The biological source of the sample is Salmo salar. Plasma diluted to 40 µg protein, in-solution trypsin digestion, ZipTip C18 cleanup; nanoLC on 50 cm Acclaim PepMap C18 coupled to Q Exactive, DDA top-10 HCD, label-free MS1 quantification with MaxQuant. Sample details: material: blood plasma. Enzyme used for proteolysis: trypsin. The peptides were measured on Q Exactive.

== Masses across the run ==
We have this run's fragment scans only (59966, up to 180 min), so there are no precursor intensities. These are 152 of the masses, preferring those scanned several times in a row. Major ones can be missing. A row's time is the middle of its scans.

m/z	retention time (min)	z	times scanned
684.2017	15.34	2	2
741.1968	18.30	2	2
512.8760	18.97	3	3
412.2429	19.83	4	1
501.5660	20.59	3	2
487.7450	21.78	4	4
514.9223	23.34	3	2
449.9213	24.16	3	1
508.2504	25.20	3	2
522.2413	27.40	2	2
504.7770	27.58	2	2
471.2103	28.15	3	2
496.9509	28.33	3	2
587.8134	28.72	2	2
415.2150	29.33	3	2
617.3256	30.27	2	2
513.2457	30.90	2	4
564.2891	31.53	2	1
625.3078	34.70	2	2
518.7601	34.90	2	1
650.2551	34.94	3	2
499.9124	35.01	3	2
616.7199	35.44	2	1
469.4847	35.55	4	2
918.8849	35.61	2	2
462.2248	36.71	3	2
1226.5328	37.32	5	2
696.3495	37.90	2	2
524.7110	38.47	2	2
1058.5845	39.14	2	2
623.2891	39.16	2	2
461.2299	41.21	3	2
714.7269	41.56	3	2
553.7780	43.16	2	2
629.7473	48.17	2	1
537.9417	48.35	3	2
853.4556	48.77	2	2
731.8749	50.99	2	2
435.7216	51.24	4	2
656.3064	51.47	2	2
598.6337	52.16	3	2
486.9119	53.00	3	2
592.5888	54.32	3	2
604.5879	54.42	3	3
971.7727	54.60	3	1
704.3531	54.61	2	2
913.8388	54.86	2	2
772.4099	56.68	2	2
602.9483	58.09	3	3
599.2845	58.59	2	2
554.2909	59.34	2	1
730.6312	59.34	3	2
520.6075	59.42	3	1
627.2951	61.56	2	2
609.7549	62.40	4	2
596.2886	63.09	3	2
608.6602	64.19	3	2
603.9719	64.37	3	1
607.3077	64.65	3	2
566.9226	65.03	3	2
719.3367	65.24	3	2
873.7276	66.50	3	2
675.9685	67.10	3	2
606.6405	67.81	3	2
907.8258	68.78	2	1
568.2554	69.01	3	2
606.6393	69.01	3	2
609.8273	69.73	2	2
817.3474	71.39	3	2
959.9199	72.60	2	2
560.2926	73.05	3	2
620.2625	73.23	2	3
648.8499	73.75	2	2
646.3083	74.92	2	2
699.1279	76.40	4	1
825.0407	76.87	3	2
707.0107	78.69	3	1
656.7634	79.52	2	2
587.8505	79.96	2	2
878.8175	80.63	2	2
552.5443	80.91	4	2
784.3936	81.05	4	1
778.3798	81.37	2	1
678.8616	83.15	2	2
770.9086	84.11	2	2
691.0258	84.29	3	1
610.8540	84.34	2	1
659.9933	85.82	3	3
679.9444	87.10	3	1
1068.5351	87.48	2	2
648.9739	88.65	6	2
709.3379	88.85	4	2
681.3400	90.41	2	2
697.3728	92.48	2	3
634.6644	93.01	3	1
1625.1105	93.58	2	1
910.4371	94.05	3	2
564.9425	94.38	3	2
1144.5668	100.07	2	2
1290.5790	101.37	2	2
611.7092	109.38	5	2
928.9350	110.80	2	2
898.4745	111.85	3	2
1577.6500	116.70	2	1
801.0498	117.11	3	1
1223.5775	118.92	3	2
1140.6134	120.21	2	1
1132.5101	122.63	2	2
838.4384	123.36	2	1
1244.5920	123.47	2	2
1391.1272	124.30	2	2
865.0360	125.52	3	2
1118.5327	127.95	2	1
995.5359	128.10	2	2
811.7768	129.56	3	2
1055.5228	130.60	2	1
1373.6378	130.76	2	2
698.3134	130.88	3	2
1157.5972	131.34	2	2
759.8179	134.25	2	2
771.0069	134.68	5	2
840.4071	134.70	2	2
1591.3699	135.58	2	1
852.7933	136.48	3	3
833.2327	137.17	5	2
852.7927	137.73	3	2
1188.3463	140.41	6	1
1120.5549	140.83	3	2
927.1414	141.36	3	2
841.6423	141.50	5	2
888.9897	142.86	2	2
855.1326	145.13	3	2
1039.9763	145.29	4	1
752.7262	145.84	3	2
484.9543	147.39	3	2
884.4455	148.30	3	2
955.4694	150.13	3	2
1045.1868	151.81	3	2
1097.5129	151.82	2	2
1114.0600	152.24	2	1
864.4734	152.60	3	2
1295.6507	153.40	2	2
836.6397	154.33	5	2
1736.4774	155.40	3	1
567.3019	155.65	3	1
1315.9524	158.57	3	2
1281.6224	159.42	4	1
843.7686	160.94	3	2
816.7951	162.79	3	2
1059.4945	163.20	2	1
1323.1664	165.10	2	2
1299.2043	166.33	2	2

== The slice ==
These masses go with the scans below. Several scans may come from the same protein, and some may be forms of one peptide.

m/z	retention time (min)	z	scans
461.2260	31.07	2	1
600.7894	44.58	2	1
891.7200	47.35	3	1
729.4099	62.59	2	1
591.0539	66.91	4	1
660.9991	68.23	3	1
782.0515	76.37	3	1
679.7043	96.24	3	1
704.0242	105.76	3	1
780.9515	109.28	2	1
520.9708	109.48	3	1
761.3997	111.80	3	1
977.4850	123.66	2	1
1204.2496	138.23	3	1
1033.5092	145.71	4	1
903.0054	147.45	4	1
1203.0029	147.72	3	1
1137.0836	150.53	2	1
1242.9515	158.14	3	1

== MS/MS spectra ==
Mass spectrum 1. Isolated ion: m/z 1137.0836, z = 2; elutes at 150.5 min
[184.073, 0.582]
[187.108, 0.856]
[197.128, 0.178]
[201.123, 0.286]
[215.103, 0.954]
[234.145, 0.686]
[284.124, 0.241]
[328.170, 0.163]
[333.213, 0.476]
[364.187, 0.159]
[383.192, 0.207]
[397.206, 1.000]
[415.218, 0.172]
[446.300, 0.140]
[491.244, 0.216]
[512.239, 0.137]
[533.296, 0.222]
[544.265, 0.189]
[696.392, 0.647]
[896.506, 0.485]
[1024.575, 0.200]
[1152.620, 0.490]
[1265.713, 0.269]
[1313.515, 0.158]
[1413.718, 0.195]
Fragment annotation: 234.145 [y2 +SK] | 333.213 [y3 +V] | 446.300 [y4 +L] | 696.392 [y6 +SY] | 896.506 [y8 +SI] | 1024.575 [y9 +Q] | 1152.620 [y10 +Q] | 1265.713 [y11 +I] | 215.103 [b2 +DV] | 415.218 [b4 +IS] | 397.206 [b4-H2O] | 187.108 [a2] | 201.123 [int IS] | 364.187 [int SYI]
Likeliest peptide: DVISVEDSYIQQSISYLVSK 99%
From: Complement C4-B (LOC106581002, A0A1S3NRS7)

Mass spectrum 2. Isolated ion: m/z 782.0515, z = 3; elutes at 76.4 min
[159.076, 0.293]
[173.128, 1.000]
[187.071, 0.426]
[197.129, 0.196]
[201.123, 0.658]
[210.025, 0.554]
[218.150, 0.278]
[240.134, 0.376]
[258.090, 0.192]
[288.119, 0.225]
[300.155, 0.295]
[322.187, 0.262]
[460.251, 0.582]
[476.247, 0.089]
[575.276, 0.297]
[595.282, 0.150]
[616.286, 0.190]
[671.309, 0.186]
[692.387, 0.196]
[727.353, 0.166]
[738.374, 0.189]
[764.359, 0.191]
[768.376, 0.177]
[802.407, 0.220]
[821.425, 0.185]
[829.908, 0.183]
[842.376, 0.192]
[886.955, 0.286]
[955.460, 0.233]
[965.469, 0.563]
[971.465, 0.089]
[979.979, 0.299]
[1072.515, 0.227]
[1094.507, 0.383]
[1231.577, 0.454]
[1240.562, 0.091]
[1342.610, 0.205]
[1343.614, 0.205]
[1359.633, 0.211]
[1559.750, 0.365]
Fragment annotation: 218.150 [y2 +AK] | 460.251 [y5 +GNA] | 575.276 [y6 +D] | 802.407 [y8 +NI] | 965.469 [y9 +Y] | 1094.507 [y10 +E] | 1231.577 [y11 +H] | 616.286 [y11 2+] | 1359.633 [y12 +Q] | 1559.750 [y14 +SI] | 829.908 [y15 2+ +V] | 1072.515 [y20 2+] | 201.123 [b2 +VT] | 971.465 [b18 2+] | 1342.610 [y12-NH3] | 671.309 [y12-H2O 2+] | 240.134 [b3-H2O] | 173.128 [a2] | 159.076 [int TG] | 187.071 [int GE] | 288.119 [int TGE] | 300.155 [int GEL] | 1343.614 [y12-NH3 isotope]
Likeliest peptide: VTGEGELVSIQHEYNIDGNAAK 99%
From: Complement C4-B (LOC106581002, A0A1S3NRS7)

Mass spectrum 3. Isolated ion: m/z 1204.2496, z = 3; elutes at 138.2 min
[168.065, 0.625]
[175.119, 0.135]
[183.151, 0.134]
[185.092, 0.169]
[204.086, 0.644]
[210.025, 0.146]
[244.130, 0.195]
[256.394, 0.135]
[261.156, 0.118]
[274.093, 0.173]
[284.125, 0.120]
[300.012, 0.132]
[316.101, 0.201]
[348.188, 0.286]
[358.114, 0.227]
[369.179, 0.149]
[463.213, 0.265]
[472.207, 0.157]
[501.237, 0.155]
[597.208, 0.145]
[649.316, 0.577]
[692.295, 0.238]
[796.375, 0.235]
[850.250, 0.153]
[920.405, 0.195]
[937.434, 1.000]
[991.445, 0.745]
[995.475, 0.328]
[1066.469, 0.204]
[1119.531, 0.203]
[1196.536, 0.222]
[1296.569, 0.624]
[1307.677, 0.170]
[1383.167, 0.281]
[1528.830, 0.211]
Fragment annotation: 175.119 [y1 +R] | 937.434 [y7] | 1066.469 [y8 +E] | 1296.569 [y10 +TE] | 692.295 [b5] | 920.405 [b7 +DI] | 991.445 [b8 +A] | 796.375 [y13-H2O 2+] | 463.213 [int YDIA]
Likeliest peptide: YIDHYDIAPNKVFLYFAEITEEPQC[+57.0215]VMFR at M+2 85%; alternatively another sequence or form 15%
From: Complement C4-B (LOC106581002, A0A1S3NRS7)

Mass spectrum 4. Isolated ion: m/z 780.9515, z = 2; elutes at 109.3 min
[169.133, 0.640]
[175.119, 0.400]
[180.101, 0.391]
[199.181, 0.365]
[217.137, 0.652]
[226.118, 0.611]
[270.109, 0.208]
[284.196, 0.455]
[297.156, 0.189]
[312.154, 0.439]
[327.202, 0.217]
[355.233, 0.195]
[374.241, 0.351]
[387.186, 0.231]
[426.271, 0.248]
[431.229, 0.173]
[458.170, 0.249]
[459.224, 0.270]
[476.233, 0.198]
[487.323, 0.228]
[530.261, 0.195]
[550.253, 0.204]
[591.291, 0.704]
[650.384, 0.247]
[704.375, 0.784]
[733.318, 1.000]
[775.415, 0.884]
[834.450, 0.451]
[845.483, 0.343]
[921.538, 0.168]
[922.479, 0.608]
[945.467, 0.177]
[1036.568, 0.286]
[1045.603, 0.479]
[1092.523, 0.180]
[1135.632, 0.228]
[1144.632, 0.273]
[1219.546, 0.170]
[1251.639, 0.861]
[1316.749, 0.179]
Fragment annotation: 374.241 [y3 +LNK] | 487.323 [y4 +I] | 650.384 [y5 +Y] | 921.538 [y8 +TAV] | 1036.568 [y9 +D] | 1135.632 [y10 +V] | 284.196 [b3 +VAL] | 355.233 [b4 +A] | 426.271 [b5 +A]
Likeliest peptide: VALAAVDTAVYILNK 99%
From: Complement C4-B (LOC106581002, A0A1S3NRS7)

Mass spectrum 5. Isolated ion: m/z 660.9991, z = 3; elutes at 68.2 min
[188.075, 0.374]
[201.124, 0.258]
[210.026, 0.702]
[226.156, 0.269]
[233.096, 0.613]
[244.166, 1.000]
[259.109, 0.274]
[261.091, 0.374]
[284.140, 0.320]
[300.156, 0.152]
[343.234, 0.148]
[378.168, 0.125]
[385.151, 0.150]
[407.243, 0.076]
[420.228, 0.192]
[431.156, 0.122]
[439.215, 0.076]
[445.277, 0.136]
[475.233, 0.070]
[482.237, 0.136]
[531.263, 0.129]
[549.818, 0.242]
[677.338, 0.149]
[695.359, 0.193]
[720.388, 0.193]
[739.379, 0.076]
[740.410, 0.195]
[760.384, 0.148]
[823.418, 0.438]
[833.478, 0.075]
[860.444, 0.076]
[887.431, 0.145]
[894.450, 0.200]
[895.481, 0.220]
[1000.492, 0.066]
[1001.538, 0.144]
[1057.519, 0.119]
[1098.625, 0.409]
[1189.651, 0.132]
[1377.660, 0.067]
Fragment annotation: 244.166 [y2 +PK] | 343.234 [y3 +V] | 720.388 [y6 +TFE] | 833.478 [y7 +L] | 1189.651 [y11] | 860.444 [y17 2+] | 261.091 [b2 +ME] | 226.156 [y2-H2O] | 823.418 [y16-NH3 2+] | 233.096 [a2] | 300.156 [int EAV] | 378.168 [int TFE]
Likeliest peptide: MEGSGNSKGEAVLTFEVPK at M+1 90%
From: Complement C4-B (LOC106581002, A0A1S3NRS7)

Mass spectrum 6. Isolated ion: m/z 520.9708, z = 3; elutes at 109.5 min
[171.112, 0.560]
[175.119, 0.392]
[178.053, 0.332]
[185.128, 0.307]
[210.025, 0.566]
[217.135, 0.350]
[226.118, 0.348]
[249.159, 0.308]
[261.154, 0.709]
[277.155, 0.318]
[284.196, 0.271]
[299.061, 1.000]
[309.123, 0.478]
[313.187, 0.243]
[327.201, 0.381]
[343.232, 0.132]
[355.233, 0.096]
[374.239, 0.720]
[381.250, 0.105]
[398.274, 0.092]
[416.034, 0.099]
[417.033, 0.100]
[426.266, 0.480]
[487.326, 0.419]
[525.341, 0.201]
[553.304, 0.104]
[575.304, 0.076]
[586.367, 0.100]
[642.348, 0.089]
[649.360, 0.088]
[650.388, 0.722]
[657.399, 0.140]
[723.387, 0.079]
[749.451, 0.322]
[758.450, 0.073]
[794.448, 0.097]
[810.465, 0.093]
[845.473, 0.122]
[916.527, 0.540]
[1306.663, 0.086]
The same neutral mass as scan 4, at another charge and at about the same time. The peaks in common include that scan's b3, b4, b5, y3, y4 and y5.
Fragment annotation: 261.154 [y2 +NK] | 374.239 [y3 +L] | 487.326 [y4 +I] | 650.388 [y5 +Y] | 749.451 [y6 +V] | 171.112 [b2 +VA] | 284.196 [b3 +L] | 355.233 [b4 +A] | 426.266 [b5 +A] | 525.341 [b6 +V] | 794.448 [b9-H2O] | 398.274 [a5] | 327.201 [int ALAA]
Likeliest peptide: VALAAVDTAVYILNK 99%
From: Complement C4-B (LOC106581002, A0A1S3NRS7)

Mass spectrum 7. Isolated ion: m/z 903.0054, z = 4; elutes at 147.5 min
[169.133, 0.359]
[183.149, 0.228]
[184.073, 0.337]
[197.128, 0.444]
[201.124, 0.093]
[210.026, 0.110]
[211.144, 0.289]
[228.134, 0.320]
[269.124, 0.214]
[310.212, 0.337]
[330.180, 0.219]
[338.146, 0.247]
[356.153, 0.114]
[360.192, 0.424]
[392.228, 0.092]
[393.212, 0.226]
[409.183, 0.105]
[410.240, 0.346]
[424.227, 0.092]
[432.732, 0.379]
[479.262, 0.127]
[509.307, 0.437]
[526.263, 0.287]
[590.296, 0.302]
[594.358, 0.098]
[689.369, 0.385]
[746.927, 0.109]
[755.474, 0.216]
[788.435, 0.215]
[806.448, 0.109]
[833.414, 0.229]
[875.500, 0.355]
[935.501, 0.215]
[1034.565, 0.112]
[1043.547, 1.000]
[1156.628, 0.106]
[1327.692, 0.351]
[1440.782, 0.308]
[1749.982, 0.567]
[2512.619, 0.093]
Fragment annotation: 833.414 [y7] | 1043.547 [y9 +PI] | 1156.628 [y10 +I] | 424.227 [y11 3+ +N] | 1327.692 [y12 +G] | 1440.782 [y13 +I] | 1749.982 [y16 +PLV] | 875.500 [y16 2+] | 228.134 [b2 +QV] | 393.212 [y3-H2O] | 410.240 [b4-H2O] | 509.307 [b5-H2O] | 935.501 [b10-H2O] | 1034.565 [b11-H2O] | 169.133 [int VP-CO] | 183.149 [int PL-CO] | 197.128 [int VP] | 201.124 [int VT] | 211.144 [int PL] | 269.124 [int PGN] | 310.212 [int VPL] | 356.153 [int PGNS] | 360.192 [int PVY] | 526.263 [int PGNSAV] | 594.358 [int PLVIGN]
Likeliest peptide: QVVTVPGNSAVPVYFTVVPLVIGNIPIHVDAYTK at M+2 60%; alternatively another sequence or form 40%
From: a variant or close relative of Complement C4-B (LOC106581002, A0A1S3NRS7), if the peptide is right

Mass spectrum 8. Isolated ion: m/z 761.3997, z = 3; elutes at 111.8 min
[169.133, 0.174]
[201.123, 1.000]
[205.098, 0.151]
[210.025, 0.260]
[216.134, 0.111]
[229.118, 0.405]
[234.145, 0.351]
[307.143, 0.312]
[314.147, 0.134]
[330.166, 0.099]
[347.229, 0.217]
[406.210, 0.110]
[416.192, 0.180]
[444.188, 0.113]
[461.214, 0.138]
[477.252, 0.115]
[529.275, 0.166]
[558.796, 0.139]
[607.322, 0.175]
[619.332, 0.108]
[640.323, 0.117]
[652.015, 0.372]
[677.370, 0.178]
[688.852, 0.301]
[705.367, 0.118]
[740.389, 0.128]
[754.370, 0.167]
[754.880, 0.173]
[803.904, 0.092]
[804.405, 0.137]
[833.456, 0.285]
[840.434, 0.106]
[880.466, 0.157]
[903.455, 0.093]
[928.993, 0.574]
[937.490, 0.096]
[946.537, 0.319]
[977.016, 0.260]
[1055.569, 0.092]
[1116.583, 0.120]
Fragment annotation: 234.145 [y2 +SK] | 347.229 [y3 +L] | 977.016 [y17 2+] | 229.118 [b2 +DI] | 330.166 [b3 +T] | 216.134 [y2-H2O] | 201.123 [a2]
Likeliest peptide: DITPPGTPRPAYIYYMVLSK 90%
From: Complement C4-B (LOC106581002, A0A1S3NRS7)
Probable co-eluting peptide: FGANAILGVSLAVC[+57.0215]K [z=2] - 205.098 [b2] | 307.143 [y2] | 406.210 [y3] | 461.214 [b5] | 477.252 [y4] | 833.456 [y8] | 946.537 [y9]

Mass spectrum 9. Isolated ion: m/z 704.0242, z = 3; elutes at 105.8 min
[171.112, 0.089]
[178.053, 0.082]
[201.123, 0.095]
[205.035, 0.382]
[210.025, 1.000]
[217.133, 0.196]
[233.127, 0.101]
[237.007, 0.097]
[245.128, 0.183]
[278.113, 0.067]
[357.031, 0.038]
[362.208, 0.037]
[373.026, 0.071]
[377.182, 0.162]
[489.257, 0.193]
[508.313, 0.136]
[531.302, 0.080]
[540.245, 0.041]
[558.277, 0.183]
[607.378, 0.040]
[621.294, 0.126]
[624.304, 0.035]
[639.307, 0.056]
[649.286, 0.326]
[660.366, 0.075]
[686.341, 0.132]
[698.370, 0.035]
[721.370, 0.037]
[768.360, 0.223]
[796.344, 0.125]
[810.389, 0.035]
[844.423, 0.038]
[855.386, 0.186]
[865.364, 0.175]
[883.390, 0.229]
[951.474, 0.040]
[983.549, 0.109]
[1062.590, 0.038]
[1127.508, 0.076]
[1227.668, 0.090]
Fragment annotation: 508.313 [y4] | 607.378 [y5 +V] | 983.549 [y8 +VNY] | 1227.668 [y10 +PF] | 489.257 [b4] | 245.128 [b4 2+] | 649.286 [b5 +C[+57.0215]] | 796.344 [b6 +F] | 883.390 [b7 +S] | 1127.508 [b9 +PF] | 865.364 [b7-H2O] | 621.294 [a5] | 768.360 [a6] | 855.386 [a7] | 362.208 [int VYV] | 377.182 [int VNY] | 540.245 [int NYVY]
Likeliest peptide: RNFAC[+57.0215]FSPFVNYVYVVK 90%
From: a variant or close relative of Complement C4-B (LOC106581002, A0A1S3NRS7)

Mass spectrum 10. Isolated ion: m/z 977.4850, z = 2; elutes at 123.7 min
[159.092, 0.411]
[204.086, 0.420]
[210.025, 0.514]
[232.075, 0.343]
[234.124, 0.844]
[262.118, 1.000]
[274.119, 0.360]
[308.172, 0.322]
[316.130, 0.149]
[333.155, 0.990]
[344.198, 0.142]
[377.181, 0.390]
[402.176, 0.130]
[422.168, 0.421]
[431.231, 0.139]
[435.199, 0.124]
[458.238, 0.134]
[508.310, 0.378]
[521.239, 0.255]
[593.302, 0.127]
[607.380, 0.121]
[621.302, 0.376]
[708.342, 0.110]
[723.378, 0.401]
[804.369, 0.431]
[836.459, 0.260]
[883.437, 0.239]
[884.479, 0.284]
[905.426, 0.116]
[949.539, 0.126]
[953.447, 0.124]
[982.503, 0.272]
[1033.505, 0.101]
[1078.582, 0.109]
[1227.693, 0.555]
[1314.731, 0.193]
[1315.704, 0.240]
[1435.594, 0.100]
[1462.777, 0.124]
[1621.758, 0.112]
Compared with scan 9, this peptide measures about 156.10 Da lighter. Recurring here: scan 9's y4, y5 and y10. Shifted by that mass: scan 9's b4 to 333.155 (b3 here).
Fragment annotation: 508.310 [y4] | 607.380 [y5 +V] | 884.479 [y7 +NY] | 1227.693 [y10 +PFV] | 262.118 [b2 +NF] | 333.155 [b3 +A] | 316.130 [b3-NH3] | 234.124 [a2] | 344.198 [int PFV] | 377.181 [int VNY] | 431.231 [int SPFV] | 458.238 [int PFVN] | 621.302 [int PFVNY]
Likeliest peptide: NFAC[+57.0215]FSPFVNYVYVVK 90%
From: a variant or close relative of Complement C4-B (LOC106581002, A0A1S3NRS7)

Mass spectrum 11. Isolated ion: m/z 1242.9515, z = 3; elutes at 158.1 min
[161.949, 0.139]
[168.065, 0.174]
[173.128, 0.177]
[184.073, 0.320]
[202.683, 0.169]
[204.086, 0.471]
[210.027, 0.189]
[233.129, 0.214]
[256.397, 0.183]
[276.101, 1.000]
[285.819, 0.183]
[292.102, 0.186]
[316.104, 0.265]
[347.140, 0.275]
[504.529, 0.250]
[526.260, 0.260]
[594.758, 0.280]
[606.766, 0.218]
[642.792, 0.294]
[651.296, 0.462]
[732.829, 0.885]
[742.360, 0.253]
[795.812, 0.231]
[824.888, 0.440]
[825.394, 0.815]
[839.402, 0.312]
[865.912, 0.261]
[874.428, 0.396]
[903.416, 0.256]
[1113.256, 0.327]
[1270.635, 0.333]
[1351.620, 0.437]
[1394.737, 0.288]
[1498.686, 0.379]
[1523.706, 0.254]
Fragment annotation: 1351.620 [y13] | 1523.706 [y15 +TA] | 594.758 [b10 2+] | 651.296 [b11 2+ +L] | 732.829 [b12 2+ +Y] | 824.888 [b14 2+ +IA] | 874.428 [b15 2+ +V] | 642.792 [b11-NH3 2+] | 865.912 [b15-NH3 2+] | 825.394 [b14 2+ isotope]
Likeliest peptide: QSIQHMEGYNLYIAVIVLETASGDLEEAESTSVK at M+2 60%; alternatively another sequence or form 40%
From: Complement C4-B (LOC106581002, A0A1S3NRS7), if the peptide is right

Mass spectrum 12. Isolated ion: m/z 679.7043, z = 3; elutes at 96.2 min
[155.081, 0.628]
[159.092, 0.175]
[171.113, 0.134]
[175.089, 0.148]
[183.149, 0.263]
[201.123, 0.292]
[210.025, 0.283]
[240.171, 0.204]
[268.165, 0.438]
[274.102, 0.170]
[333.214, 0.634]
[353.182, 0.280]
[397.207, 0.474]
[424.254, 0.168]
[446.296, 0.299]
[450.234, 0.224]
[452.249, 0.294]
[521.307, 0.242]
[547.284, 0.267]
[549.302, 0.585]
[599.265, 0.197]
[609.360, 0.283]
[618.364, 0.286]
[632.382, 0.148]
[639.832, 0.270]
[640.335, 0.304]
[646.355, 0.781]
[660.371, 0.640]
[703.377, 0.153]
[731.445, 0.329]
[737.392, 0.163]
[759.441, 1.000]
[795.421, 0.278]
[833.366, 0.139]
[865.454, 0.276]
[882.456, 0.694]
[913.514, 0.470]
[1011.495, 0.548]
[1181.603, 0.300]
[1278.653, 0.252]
Fragment annotation: 333.214 [y3 +SVK] | 446.296 [y4 +I] | 609.360 [y5 +Y] | 795.421 [y7 +DA] | 882.456 [y8 +S] | 1011.495 [y9 +E] | 1181.603 [y11 +GL] | 1278.653 [y12 +P] | 639.832 [y12 2+] | 865.454 [y17 2+] | 660.371 [b7] | 759.441 [b8 +V] | 913.514 [b10 +PG] | 183.149 [a2] | 731.445 [a8] | 155.081 [int PG] | 171.113 [int AV] | 201.123 [int IS] | 268.165 [int AVP] | 274.102 [int SDA] | 353.182 [int PPSA] | 397.207 [int PGLE] | 450.234 [int PPPSA] | 452.249 [int PPSAV] | 547.284 [int PPPPSA] | 549.302 [int PPPSAV] | 599.265 [int PGLESD] | 640.335 [y12 2+ isotope]
Likeliest peptide: IPPPPSAVPGLESDAYISVK 99%
From: Complement C4-B (LOC106581002, A0A1S3NRS7)

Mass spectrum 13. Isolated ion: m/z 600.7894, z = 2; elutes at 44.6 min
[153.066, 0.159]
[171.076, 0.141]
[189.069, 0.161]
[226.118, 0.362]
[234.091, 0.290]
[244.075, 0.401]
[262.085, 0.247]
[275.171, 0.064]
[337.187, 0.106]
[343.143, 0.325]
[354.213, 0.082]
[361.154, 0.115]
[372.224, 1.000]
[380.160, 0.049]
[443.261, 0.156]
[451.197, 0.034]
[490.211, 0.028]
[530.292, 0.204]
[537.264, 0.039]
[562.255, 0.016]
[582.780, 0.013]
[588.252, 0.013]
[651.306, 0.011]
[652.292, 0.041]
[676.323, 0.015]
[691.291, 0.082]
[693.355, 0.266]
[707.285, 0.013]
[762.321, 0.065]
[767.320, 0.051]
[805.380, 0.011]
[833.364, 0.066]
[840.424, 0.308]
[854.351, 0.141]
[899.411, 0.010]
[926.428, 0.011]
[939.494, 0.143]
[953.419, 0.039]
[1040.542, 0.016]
Fragment annotation: 275.171 [y2 +QK] | 372.224 [y3 +P] | 443.261 [y4 +A] | 530.292 [y5 +S] | 693.355 [y6 +Y] | 840.424 [y7 +F] | 939.494 [y8 +V] | 1040.542 [y9 +T] | 262.085 [b2 +C[+57.0215]T] | 361.154 [b3 +V] | 354.213 [y3-H2O] | 676.323 [y6-NH3] | 244.075 [b2-H2O] | 343.143 [b3-H2O] | 490.211 [b4-H2O] | 234.091 [a2] | 226.118 [int PQ]
Likeliest peptide: C[+57.0215]TVFYSAPQK 99%
From: Complement C4-B (LOC106581002, A0A1S3NRS7)

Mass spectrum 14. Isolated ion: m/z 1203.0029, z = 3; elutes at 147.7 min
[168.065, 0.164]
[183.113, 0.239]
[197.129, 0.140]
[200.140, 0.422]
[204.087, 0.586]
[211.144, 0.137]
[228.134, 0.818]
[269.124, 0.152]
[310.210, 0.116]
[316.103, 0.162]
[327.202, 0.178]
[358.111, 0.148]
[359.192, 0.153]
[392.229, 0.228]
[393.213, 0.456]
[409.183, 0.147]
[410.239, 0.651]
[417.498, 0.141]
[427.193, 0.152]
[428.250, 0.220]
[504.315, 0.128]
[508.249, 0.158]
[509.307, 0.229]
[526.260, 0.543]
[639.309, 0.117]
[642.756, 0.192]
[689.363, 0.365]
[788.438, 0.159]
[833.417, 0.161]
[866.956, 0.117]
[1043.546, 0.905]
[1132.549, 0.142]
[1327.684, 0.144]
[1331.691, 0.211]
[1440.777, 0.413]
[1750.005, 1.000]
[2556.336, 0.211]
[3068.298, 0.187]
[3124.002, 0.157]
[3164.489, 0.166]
Fragment annotation: 833.417 [y7] | 1043.546 [y9 +PI] | 1327.684 [y12 +GNI] | 1440.777 [y13 +I] | 1750.005 [y16 +PLV] | 228.134 [b2 +QV] | 327.202 [b3 +V] | 428.250 [b4 +T] | 393.213 [y3-H2O] | 410.239 [b4-H2O] | 509.307 [b5-H2O] | 200.140 [a2] | 197.129 [int VP] | 211.144 [int PL] | 269.124 [int PGN] | 310.210 [int VPL] | 427.193 [int PGNSA] | 526.260 [int PGNSAV]
Likeliest peptide: QVVTVPGNSAVPVYFTVVPLVIGNIPIHVDAYTK 60%; alternatively another sequence or form 40%
From: a variant or close relative of Complement C4-B (LOC106581002, A0A1S3NRS7), if the peptide is right

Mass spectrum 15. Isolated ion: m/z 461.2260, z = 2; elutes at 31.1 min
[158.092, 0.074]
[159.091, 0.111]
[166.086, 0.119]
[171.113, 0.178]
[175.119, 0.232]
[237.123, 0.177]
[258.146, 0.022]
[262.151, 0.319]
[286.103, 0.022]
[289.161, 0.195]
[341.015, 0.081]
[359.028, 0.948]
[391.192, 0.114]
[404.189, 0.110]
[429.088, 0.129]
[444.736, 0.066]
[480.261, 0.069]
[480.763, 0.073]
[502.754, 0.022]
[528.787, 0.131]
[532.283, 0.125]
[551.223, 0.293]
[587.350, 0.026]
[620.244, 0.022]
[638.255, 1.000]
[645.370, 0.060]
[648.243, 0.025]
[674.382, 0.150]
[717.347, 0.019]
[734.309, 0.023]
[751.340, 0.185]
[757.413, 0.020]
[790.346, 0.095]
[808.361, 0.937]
Fragment annotation: 175.119 [y1 +R] | 262.151 [y2 +S] | 391.192 [y3 +E] | 551.223 [y4 +C[+57.0215]] | 638.255 [y5 +S] | 751.340 [y6 +L] | 808.361 [y7 +G] | 171.113 [b2 +LG] | 158.092 [y1-NH3] | 620.244 [y5-H2O] | 734.309 [y6-NH3] | 790.346 [y7-H2O] | 258.146 [int GLS]
Likeliest peptide: LGLSC[+57.0215]ESR 99%
From: Complement C4-B (LOC106581002, A0A1S3NRS7)

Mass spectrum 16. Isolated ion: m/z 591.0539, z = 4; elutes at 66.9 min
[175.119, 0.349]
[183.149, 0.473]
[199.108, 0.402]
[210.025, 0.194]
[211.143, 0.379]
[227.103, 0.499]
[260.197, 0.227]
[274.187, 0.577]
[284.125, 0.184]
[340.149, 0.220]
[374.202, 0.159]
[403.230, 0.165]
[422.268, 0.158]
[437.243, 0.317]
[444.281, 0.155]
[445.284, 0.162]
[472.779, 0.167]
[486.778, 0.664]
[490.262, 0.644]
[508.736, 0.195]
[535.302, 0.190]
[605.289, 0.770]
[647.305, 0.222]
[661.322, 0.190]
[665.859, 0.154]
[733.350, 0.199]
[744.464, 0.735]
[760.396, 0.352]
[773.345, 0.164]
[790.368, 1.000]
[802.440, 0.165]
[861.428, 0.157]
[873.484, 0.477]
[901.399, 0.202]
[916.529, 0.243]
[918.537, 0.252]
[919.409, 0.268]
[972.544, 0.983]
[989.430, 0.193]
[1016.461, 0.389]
Fragment annotation: 175.119 [y1 +R] | 274.187 [y2 +V] | 403.230 [y3 +E] | 490.262 [y4 +S] | 605.289 [y5 +D] | 733.350 [y6 +Q] | 790.368 [y7 +G] | 919.409 [y8 +E] | 1016.461 [y9 +P] | 508.736 [y9 2+] | 802.440 [b7] | 873.484 [b8 +A] | 437.243 [b8 2+] | 972.544 [b9 +V] | 486.778 [b9 2+] | 535.302 [b10 2+ +P] | 773.345 [y7-NH3] | 901.399 [y8-H2O] | 183.149 [int PL-CO] | 199.108 [int PE-CO] | 211.143 [int PL] | 227.103 [int PE] | 284.125 [int PEG]
Likeliest peptide: VLIAMHHAVPLYPEGQDSEVR 99%
From: Complement C4-B (LOC106581002, A0A1S3NRS7)

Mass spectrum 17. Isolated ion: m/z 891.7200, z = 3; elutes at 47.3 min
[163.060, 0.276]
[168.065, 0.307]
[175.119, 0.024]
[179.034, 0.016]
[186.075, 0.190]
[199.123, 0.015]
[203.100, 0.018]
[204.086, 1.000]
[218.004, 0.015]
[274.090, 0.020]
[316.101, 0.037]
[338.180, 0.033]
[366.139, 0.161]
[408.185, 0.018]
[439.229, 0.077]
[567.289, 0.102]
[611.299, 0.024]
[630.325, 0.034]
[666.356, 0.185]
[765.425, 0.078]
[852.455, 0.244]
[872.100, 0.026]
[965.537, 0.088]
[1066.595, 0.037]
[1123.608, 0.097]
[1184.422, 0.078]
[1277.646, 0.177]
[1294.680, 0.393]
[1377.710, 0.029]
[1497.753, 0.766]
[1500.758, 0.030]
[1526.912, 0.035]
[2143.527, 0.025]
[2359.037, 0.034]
Fragment annotation: 175.119 [y1 +R] | 338.180 [y2 +Y] | 439.229 [y3 +T] | 567.289 [y4 +Q] | 666.356 [y5 +V] | 765.425 [y6 +V] | 852.455 [y7 +S] | 965.537 [y8 +L] | 1066.595 [y9 +T] | 1123.608 [y10 +G] | 168.065 [HexNAc-2H2O oxonium] | 186.075 [HexNAc-H2O oxonium] | 204.086 [HexNAc oxonium] | 366.139 [HexHexNAc oxonium] | 1294.680 [Y0] | 1497.753 [Y1]
Likeliest peptide: GN[+1378.4757]GTLSVVQTYR 90%
From: Complement C4-B (LOC106581002, A0A1S3NRS7)

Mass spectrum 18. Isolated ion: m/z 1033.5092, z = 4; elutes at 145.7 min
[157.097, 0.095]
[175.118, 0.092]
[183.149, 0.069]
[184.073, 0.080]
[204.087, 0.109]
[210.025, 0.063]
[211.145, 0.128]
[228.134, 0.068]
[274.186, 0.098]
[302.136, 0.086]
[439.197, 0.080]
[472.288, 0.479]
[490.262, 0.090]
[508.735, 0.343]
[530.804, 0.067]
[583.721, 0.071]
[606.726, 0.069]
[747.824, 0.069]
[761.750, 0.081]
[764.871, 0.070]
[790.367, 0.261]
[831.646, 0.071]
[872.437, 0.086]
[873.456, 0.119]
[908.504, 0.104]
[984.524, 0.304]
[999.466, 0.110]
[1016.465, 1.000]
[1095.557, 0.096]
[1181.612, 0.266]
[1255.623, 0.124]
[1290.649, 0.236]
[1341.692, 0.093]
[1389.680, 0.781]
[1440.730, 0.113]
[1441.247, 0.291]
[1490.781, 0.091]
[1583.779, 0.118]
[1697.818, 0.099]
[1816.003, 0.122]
Fragment annotation: 175.118 [y1 +R] | 274.186 [y2 +V] | 490.262 [y4 +SE] | 790.367 [y7 +GQD] | 1016.465 [y9 +PE] | 508.735 [y9 2+] | 1389.680 [y12 +PLY] | 1440.730 [y26 2+] | 157.097 [int GV] | 183.149 [int PL-CO] | 211.145 [int PL]
Likeliest peptide: TMQGGVGGFEGEVSLTAFVLIAMHHAVPLYPEGQDSEVR at M+2 55%; alternatively another sequence or form 45%
From: Complement C4-B (LOC106581002, A0A1S3NRS7), if the peptide is right

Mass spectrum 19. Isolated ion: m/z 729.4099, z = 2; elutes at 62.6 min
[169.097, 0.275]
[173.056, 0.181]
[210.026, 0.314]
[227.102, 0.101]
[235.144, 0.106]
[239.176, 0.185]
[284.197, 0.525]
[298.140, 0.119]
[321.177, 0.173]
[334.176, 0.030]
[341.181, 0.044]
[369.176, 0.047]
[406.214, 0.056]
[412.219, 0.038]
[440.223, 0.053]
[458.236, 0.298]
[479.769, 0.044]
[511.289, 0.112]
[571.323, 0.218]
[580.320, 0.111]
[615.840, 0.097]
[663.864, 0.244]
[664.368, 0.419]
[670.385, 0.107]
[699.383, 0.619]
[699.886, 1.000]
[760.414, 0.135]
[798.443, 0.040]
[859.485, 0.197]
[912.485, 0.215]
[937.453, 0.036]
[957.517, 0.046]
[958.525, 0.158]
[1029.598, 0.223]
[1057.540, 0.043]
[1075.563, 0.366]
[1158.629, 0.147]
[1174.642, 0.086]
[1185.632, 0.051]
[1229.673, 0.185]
Fragment annotation: 321.177 [y3 +SSK] | 458.236 [y4 +H] | 571.323 [y5 +L] | 670.385 [y6 +V] | 798.443 [y7 +Q] | 912.485 [y8 +N] | 1075.563 [y9 +Y] | 1174.642 [y10 +V] | 284.197 [b3 +GLL] | 440.223 [y4-H2O] | 1057.540 [y9-H2O]
Likeliest peptide: GLLVYNQVLHSSK 99%
From: a variant or close relative of Complement C4-B (LOC106581002, A0A1S3NRS7)

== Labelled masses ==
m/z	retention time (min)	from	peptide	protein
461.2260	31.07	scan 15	LGLSC[+57.0215]ESR	Complement C4-B (A0A1S3NRS7)
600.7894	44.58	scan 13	C[+57.0215]TVFYSAPQK	Complement C4-B (A0A1S3NRS7)
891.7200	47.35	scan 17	GN[+1378.4757]GTLSVVQTYR	Complement C4-B (A0A1S3NRS7)
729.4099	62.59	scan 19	GLLVYNQVLHSSK	a variant or close relative of Complement C4-B (A0A1S3NRS7)
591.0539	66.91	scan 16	VLIAMHHAVPLYPEGQDSEVR	Complement C4-B (A0A1S3NRS7)
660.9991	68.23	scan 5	MEGSGNSKGEAVLTFEVPK at M+1	Complement C4-B (A0A1S3NRS7)
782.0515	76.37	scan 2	VTGEGELVSIQHEYNIDGNAAK	Complement C4-B (A0A1S3NRS7)
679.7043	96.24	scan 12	IPPPPSAVPGLESDAYISVK	Complement C4-B (A0A1S3NRS7)
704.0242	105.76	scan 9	RNFAC[+57.0215]FSPFVNYVYVVK	a variant or close relative of Complement C4-B (A0A1S3NRS7)
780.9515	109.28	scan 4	VALAAVDTAVYILNK	Complement C4-B (A0A1S3NRS7)
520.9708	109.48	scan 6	VALAAVDTAVYILNK	Complement C4-B (A0A1S3NRS7)
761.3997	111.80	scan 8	DITPPGTPRPAYIYYMVLSK	Complement C4-B (A0A1S3NRS7)
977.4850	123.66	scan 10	NFAC[+57.0215]FSPFVNYVYVVK	a variant or close relative of Complement C4-B (A0A1S3NRS7)
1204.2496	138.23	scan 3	YIDHYDIAPNKVFLYFAEITEEPQC[+57.0215]VMFR at M+2	Complement C4-B (A0A1S3NRS7)
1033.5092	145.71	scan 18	TMQGGVGGFEGEVSLTAFVLIAMHHAVPLYPEGQDSEVR at M+2 (uncertain)	Complement C4-B (A0A1S3NRS7), if the peptide is right
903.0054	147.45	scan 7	QVVTVPGNSAVPVYFTVVPLVIGNIPIHVDAYTK at M+2 (uncertain)	a variant or close relative of Complement C4-B (A0A1S3NRS7), if the peptide is right
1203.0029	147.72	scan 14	QVVTVPGNSAVPVYFTVVPLVIGNIPIHVDAYTK (uncertain)	a variant or close relative of Complement C4-B (A0A1S3NRS7), if the peptide is right
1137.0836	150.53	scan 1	DVISVEDSYIQQSISYLVSK	Complement C4-B (A0A1S3NRS7)
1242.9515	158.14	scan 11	QSIQHMEGYNLYIAVIVLETASGDLEEAESTSVK at M+2 (uncertain)	Complement C4-B (A0A1S3NRS7), if the peptide is right

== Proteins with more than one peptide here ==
- Scans 1, 2, 3, 4, 5, 6, 8, 9, 10, 12, 13, 15, 16, 17 and 19: 14 peptides of Complement C4-B (LOC106581002, A0A1S3NRS7) or of its close relatives. Scans 7, 11, 14 and 18 may belong here too.